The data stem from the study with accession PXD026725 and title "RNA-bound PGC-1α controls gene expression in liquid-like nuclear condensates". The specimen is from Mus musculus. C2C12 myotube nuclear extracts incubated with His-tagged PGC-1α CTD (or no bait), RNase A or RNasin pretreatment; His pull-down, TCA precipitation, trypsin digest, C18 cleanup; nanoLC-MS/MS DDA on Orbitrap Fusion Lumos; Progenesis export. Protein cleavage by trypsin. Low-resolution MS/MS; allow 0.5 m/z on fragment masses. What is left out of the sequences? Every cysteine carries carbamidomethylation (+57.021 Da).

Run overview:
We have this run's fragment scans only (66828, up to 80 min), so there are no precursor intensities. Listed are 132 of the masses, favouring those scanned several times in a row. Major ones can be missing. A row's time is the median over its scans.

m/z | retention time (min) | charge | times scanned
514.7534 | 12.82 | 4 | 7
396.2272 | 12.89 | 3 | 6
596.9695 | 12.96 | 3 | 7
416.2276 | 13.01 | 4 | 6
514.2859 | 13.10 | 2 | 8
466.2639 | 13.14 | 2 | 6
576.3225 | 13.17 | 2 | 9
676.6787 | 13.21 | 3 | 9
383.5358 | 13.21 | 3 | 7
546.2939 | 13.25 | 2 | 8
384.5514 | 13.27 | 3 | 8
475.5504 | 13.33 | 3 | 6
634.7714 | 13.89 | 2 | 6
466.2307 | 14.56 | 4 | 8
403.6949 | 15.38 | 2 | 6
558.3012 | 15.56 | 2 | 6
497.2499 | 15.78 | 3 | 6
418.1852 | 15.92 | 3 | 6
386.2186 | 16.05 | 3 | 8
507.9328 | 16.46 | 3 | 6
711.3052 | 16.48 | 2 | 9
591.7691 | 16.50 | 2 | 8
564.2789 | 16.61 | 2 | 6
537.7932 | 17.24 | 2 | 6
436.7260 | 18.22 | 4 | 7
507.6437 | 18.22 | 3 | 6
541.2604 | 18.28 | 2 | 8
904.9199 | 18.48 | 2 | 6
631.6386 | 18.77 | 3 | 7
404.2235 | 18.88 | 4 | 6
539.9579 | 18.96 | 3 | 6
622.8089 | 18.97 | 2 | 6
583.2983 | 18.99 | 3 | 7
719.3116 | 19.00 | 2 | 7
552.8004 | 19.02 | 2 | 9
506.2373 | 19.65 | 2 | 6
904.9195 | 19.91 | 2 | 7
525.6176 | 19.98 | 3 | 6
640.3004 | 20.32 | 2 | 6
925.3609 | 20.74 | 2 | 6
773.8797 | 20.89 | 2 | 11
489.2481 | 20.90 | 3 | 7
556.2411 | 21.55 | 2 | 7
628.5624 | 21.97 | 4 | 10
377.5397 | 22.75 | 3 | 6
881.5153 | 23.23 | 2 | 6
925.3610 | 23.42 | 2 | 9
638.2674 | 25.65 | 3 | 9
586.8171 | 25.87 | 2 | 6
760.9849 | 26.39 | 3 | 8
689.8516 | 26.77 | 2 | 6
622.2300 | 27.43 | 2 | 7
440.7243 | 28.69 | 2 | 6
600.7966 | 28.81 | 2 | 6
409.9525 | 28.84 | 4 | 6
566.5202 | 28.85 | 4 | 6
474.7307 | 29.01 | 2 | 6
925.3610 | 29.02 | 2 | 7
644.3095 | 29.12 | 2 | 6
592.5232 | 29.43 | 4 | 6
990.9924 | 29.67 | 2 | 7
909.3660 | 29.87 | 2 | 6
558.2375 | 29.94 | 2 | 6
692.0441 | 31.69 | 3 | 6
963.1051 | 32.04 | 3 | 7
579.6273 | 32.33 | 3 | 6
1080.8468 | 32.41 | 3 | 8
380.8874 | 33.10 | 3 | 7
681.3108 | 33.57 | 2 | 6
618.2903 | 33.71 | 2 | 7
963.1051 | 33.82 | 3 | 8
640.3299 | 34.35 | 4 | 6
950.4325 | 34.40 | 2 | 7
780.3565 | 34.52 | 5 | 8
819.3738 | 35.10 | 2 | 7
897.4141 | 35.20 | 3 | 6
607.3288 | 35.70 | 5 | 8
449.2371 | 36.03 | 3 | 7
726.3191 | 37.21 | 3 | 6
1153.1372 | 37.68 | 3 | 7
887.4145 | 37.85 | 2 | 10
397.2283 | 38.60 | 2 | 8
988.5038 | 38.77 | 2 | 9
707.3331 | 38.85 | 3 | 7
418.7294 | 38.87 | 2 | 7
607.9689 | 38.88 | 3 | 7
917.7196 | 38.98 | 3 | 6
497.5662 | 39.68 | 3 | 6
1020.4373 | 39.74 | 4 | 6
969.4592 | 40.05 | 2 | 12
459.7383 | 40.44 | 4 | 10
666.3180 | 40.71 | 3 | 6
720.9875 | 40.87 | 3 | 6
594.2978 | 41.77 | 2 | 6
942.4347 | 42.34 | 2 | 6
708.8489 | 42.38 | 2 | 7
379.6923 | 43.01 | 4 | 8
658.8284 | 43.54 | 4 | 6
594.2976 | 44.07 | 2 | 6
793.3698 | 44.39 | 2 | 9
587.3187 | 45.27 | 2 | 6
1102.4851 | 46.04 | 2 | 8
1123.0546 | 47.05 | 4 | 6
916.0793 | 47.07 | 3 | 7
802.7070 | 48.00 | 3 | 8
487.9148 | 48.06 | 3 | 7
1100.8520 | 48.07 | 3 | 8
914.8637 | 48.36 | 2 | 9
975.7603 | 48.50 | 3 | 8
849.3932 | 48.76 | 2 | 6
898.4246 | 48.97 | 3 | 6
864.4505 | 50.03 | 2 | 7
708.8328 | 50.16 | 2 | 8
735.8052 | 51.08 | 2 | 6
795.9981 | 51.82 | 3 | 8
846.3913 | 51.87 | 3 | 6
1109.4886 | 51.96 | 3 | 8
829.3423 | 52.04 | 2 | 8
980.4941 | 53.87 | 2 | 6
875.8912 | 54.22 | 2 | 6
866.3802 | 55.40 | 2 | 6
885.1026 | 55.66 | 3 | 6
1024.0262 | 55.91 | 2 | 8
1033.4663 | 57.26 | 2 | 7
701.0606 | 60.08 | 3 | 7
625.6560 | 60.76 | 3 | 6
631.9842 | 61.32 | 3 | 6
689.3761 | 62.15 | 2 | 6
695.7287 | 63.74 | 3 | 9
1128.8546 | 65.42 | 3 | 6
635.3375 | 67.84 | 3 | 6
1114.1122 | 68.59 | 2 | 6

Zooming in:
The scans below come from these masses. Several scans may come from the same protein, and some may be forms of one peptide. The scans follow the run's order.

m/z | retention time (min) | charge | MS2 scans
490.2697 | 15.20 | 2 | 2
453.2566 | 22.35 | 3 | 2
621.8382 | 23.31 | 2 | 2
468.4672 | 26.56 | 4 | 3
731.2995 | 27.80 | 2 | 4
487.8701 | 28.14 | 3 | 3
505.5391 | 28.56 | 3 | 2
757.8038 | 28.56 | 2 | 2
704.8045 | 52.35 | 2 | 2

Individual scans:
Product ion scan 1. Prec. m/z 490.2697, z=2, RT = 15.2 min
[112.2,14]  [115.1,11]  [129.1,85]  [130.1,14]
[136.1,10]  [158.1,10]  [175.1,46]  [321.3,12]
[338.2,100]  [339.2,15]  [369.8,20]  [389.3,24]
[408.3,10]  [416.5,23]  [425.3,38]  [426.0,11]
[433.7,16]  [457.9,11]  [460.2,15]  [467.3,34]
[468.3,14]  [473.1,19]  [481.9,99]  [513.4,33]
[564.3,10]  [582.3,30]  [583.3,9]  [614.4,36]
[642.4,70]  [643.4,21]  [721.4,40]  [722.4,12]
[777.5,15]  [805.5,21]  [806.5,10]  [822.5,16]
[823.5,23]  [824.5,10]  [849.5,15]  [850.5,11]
Annotation: imm. Y at 136.1 | y1-NH3 at 158.1 | y1 at 175.1 | y2 at 338.2 | y5(2+) at 369.8 | y6(2+) at 433.7 | y3 at 467.3 | y3 M+1 at 468.3 | b4 at 513.4 | y4-H2O at 564.3 | y4 at 582.3 | y4 M+1 at 583.3 | b5 at 642.4 | b5 M+1 at 643.4 | a6 at 777.5 | b6 at 805.5 | b6 M+1 at 806.5
Leading candidate: LKRDEYR
P(correct): 99%
Protein: Peroxisome proliferator-activated receptor gamma coactivator 1-alpha (Ppargc1a, O70343)

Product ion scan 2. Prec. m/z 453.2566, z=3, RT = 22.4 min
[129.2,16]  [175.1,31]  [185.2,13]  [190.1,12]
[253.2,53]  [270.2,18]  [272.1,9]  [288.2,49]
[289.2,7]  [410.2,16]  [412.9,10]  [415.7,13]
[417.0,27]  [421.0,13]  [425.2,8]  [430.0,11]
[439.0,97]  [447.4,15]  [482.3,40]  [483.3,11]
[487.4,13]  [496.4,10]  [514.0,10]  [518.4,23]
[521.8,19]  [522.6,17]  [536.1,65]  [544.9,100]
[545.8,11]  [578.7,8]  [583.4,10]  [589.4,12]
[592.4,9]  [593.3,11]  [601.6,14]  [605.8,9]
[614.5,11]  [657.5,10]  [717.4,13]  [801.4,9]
Annotation: y1 at 175.1 | b2-NH3 at 253.2 | b2 at 270.2 | y2 at 288.2 | b7(2+) at 421.0 | y7(2+) at 439.0 | precursor-H2O(3+) at 447.4 | b4 at 482.3 | b4 M+1 at 483.3 | y8(2+) at 496.4 | y4 at 518.4 | b9(2+) at 536.1 | y9(2+) at 544.9 | b5 or b10-H2O(2+) at 583.4 | b10(2+) at 592.4
Leading candidate: IRPDTTRTELR
P(correct): 99%
Protein: Peroxisome proliferator-activated receptor gamma coactivator 1-alpha (Ppargc1a, O70343)

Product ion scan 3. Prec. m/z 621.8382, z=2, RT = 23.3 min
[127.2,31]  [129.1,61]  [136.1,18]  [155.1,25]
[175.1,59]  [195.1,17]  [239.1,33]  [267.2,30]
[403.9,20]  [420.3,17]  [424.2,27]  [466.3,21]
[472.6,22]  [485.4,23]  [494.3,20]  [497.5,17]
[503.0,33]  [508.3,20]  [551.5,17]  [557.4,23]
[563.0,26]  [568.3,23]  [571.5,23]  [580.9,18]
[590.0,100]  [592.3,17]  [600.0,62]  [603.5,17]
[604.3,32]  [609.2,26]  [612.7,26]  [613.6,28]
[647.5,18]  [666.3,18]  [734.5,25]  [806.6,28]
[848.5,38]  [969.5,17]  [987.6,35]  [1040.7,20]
Annotation: imm. Y at 136.1 | y1 at 175.1 | b2 at 239.1 | b7(2+) at 403.9 | y3-NH3 at 420.3 | b8(2+) at 485.4 | y8(2+) at 503.0 | y9(2+) at 571.5 | precursor-H2O(2+) at 612.7 | y5 at 647.5 | y6 at 734.5 | b7 at 806.6 | y7 at 848.5 | b8 at 969.5 | y8-NH3 at 987.6
Leading candidate: THRNSPLYVR
P(correct): 99%
Protein: Peroxisome proliferator-activated receptor gamma coactivator 1-alpha (Ppargc1a, O70343)

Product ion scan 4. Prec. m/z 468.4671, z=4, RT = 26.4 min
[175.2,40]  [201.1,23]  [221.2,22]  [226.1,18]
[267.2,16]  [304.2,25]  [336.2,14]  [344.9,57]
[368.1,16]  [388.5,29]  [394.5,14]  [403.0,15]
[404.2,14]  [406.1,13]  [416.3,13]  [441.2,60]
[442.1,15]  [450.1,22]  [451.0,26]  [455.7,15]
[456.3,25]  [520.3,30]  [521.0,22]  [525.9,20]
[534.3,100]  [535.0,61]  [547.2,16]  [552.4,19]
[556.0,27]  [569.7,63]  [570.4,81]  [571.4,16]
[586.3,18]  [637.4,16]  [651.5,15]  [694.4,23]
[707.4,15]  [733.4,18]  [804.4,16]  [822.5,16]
Annotation: y1 at 175.2 | y3(2+) at 221.2 | a2 at 226.1 | y2 at 304.2 | b5(2+) at 344.9 | b6(2+) at 388.5 | y3 at 441.2 | y3 M+1 at 442.1 | b8(2+) at 534.3 | b9(2+) at 569.7 | y4 at 570.4 | y4 M+1 at 571.4 | b10(2+) at 651.5 | y5 at 733.4 | y6 at 804.4
Leading candidate: RPRYDSYEAYEHER
P(correct): 99%
Protein: Peroxisome proliferator-activated receptor gamma coactivator 1-alpha (Ppargc1a, O70343)

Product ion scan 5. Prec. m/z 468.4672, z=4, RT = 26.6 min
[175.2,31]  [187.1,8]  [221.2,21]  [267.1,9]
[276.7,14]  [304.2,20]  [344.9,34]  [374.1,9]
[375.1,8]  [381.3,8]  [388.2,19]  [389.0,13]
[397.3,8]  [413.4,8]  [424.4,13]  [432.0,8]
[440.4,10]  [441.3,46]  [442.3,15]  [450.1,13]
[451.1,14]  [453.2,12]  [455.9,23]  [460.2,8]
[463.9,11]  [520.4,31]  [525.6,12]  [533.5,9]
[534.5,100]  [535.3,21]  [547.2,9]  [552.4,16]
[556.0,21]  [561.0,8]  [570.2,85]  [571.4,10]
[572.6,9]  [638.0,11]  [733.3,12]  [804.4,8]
Same precursor as scan 4 and at about the same time. The peaks in common include scan 4's b6(2+), b8(2+), y1, y2, y3, y3(2+), y5 and y6.
Annotation: y1 at 175.2 | y3(2+) at 221.2 | y2 at 304.2 | b5(2+) at 344.9 | b6(2+) at 388.2 | y3 at 441.3 | y3 M+1 at 442.3 | b8(2+) at 534.5 | b9-H2O(2+) at 561.0 | y4 or b9(2+) at 570.2 | y5 at 733.3 | y6 at 804.4
Leading candidate: RPRYDSYEAYEHER
P(correct): 99%
Protein: Peroxisome proliferator-activated receptor gamma coactivator 1-alpha (Ppargc1a, O70343)

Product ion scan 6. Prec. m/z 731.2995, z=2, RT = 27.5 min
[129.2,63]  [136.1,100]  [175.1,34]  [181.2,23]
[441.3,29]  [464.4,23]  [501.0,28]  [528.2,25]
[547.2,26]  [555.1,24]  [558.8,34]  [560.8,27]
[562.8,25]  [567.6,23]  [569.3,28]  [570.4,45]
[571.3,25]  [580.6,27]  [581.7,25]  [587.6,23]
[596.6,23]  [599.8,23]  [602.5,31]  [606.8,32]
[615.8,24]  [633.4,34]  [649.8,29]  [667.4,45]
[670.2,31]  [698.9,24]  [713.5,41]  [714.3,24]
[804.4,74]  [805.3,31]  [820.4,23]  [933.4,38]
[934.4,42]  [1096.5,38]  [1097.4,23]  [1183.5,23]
Against scan 4, this peptide measures about 409.25 Da lighter. Recurring here: that scan's y1, y3, y4 and y6.
Annotation: y1 at 175.1 | y3 at 441.3 | y4 at 570.4 | y10(2+) at 649.8 | y6 at 804.4 | y6 M+1 at 805.3 | y7 at 933.4 | y8 at 1096.5 | y8 M+1 at 1097.4 | y9 at 1183.5
Leading candidate: YDSYEAYEHER
P(correct): 99%
Protein: Peroxisome proliferator-activated receptor gamma coactivator 1-alpha (Ppargc1a, O70343)

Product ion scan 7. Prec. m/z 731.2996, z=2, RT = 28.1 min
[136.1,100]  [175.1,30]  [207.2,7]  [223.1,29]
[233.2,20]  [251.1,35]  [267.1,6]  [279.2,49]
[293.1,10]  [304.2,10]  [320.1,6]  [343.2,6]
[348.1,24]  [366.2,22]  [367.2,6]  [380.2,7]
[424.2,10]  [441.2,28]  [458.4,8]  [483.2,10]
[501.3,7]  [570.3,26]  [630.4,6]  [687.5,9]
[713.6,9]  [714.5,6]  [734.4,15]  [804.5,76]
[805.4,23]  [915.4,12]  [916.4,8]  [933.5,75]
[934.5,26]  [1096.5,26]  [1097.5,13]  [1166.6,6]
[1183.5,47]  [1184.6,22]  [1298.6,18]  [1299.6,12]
The same precursor as scan 6. Recurring here: scan 6's y1, y3, y4, y6, y7, y8 and y9.
Annotation: y1 at 175.1 | a2 at 251.1 | b2 at 279.2 | y2 at 304.2 | b3-H2O at 348.1 | b3 at 366.2 | y3-NH3 at 424.2 | y3 at 441.2 | y7-H2O(2+) at 458.4 | a4 at 501.3 | y4 at 570.3 | a5 at 630.4 | y6 at 804.5 | y6 M+1 at 805.4 | y7-H2O at 915.4 | y7 at 933.5 | y7 M+1 at 934.5 | y8 at 1096.5 | y8 M+1 at 1097.5 | y9-NH3 at 1166.6 | y9 at 1183.5 | y9 M+1 at 1184.6 | y10 at 1298.6 | y10 M+1 at 1299.6
Leading candidate: YDSYEAYEHER
P(correct): 99%
Protein: Peroxisome proliferator-activated receptor gamma coactivator 1-alpha (Ppargc1a, O70343)

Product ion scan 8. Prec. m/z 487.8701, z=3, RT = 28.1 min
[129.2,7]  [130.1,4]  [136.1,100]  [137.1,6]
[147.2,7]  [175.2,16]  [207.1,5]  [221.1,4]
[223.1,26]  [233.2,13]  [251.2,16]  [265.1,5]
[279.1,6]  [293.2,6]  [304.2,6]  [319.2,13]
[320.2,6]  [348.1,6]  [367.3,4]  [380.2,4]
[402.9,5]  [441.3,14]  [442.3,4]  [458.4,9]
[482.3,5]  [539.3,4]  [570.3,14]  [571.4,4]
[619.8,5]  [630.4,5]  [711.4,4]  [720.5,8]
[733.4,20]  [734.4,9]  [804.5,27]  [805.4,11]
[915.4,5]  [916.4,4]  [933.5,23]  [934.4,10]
The same neutral mass as scan 7, in a different charge state and at about the same time. Shared peaks include scan 7's b2, y1, y2, y3, y4, y6 and y7.
Annotation: imm. Y at 136.1 | y1 at 175.2 | y3(2+) at 221.1 | a2 at 251.2 | b2 at 279.1 | y2 at 304.2 | b3-H2O at 348.1 | y5(2+) at 367.3 | y6(2+) at 402.9 | y3 at 441.3 | y3 M+1 at 442.3 | y7-H2O(2+) at 458.4 | y4 at 570.3 | y4 M+1 at 571.4 | y5 at 733.4 | y5 M+1 at 734.4 | y6 at 804.5 | y6 M+1 at 805.4 | y7-H2O at 915.4 | y7 at 933.5 | y7 M+1 at 934.4
Leading candidate: YDSYEAYEHER
P(correct): 99%
Protein: Peroxisome proliferator-activated receptor gamma coactivator 1-alpha (Ppargc1a, O70343)

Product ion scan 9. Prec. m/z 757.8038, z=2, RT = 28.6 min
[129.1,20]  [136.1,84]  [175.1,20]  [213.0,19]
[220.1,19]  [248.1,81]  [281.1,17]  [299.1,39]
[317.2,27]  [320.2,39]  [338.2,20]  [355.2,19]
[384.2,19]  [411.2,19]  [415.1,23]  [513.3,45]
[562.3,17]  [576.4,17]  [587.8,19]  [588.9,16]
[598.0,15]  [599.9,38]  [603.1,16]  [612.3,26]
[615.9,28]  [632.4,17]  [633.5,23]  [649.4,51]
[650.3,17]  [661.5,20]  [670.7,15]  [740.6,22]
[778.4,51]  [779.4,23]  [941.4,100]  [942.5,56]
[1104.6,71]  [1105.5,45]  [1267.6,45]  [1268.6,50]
Annotation: imm. Y at 136.1 | y1 at 175.1 | a2 at 220.1 | b2 at 248.1 | y2-H2O at 320.2 | y2 at 338.2 | b3 at 411.2 | y4 at 562.3 | y5-NH3 at 632.4 | y5 at 649.4 | y5 M+1 at 650.3 | b10(2+) at 670.7 | y6 at 778.4 | y6 M+1 at 779.4 | y7 at 941.4 | y7 M+1 at 942.5 | y8 at 1104.6 | y8 M+1 at 1105.5 | y9 at 1267.6
Leading candidate: SCYYYESSHYR
P(correct): 99%
Protein: Peroxisome proliferator-activated receptor gamma coactivator 1-alpha (Ppargc1a, O70343)

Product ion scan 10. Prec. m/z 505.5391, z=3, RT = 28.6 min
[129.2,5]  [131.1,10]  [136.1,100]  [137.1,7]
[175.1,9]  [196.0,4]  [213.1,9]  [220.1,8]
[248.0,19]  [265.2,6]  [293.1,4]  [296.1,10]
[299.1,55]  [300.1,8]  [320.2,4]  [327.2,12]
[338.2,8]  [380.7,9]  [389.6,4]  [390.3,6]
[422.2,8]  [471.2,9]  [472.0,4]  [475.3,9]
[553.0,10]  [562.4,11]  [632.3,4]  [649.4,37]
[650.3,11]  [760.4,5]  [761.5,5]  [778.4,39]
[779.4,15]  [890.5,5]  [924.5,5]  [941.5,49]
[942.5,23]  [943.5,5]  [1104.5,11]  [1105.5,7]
Same neutral mass as scan 9, in a different charge state and at about the same time. The peaks in common include that scan's b2, y1, y2, y4, y5, y6, y7 and y8.
Annotation: imm. Y at 136.1 | y1 at 175.1 | a2 at 220.1 | b2 at 248.0 | y2-H2O at 320.2 | y2 at 338.2 | y6-H2O(2+) at 380.7 | y6(2+) at 389.6 | y7(2+) at 471.2 | y3 at 475.3 | y8(2+) at 553.0 | y4 at 562.4 | y5-NH3 at 632.3 | y5 at 649.4 | y5 M+1 at 650.3 | y6-H2O at 760.4 | y6 at 778.4 | y6 M+1 at 779.4 | y7-NH3 at 924.5 | y7 at 941.5 | y7 M+1 at 942.5 | y8 at 1104.5 | y8 M+1 at 1105.5
Leading candidate: SCYYYESSHYR
P(correct): 99%
Protein: Peroxisome proliferator-activated receptor gamma coactivator 1-alpha (Ppargc1a, O70343)

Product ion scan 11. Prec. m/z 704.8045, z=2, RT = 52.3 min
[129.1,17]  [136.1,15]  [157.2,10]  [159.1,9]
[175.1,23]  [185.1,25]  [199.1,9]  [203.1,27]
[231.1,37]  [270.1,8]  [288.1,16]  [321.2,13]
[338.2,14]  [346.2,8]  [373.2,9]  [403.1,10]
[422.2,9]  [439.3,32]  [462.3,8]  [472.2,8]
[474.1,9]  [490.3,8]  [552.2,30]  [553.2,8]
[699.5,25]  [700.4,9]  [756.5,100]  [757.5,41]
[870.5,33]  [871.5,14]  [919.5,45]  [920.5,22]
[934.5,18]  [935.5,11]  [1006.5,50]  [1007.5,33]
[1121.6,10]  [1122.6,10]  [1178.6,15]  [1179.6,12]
Annotation: imm. Y at 136.1 | y1-H2O at 157.2 | y1 at 175.1 | a2 at 203.1 | b2 at 231.1 | b3-H2O at 270.1 | b3 at 288.1 | y2-NH3 at 321.2 | y2 at 338.2 | b4 at 403.1 | y3-NH3 at 422.2 | y3 at 439.3 | a5 at 462.3 | b5-H2O at 472.2 | b5 at 490.3 | y4 at 552.2 | y4 M+1 at 553.2 | y5 at 699.5 | y5 M+1 at 700.4 | y6 at 756.5 | y6 M+1 at 757.5 | y7 at 919.5 | y7 M+1 at 920.5 | y8 at 1006.5 | y8 M+1 at 1007.5 | y9 at 1121.6 | y10 at 1178.6 | y10 M+1 at 1179.6
Leading candidate: DDGDSYGFITYR
P(correct): 99%
Protein: Peroxisome proliferator-activated receptor gamma coactivator 1-alpha (Ppargc1a, O70343)

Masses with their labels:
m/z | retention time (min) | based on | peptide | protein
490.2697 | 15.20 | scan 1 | LKRDEYR | Ppargc1a
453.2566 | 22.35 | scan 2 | IRPDTTRTELR | Ppargc1a
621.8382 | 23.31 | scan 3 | THRNSPLYVR | Ppargc1a
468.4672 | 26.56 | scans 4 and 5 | RPRYDSYEAYEHER | Ppargc1a
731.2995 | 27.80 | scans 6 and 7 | YDSYEAYEHER | Ppargc1a
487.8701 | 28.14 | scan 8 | YDSYEAYEHER | Ppargc1a
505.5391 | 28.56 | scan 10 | SCYYYESSHYR | Ppargc1a
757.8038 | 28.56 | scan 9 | SCYYYESSHYR | Ppargc1a
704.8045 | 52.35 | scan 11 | DDGDSYGFITYR | Ppargc1a

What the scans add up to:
- Scans 1, 2, 3, 4, 5, 6, 7, 8, 9, 10 and 11: 7 peptides of Peroxisome proliferator-activated receptor gamma coactivator 1-alpha (Ppargc1a, O70343). These scans cover residues 598-608, 611-620, 630-650, 683-693 and 711-722 of its 797 residues.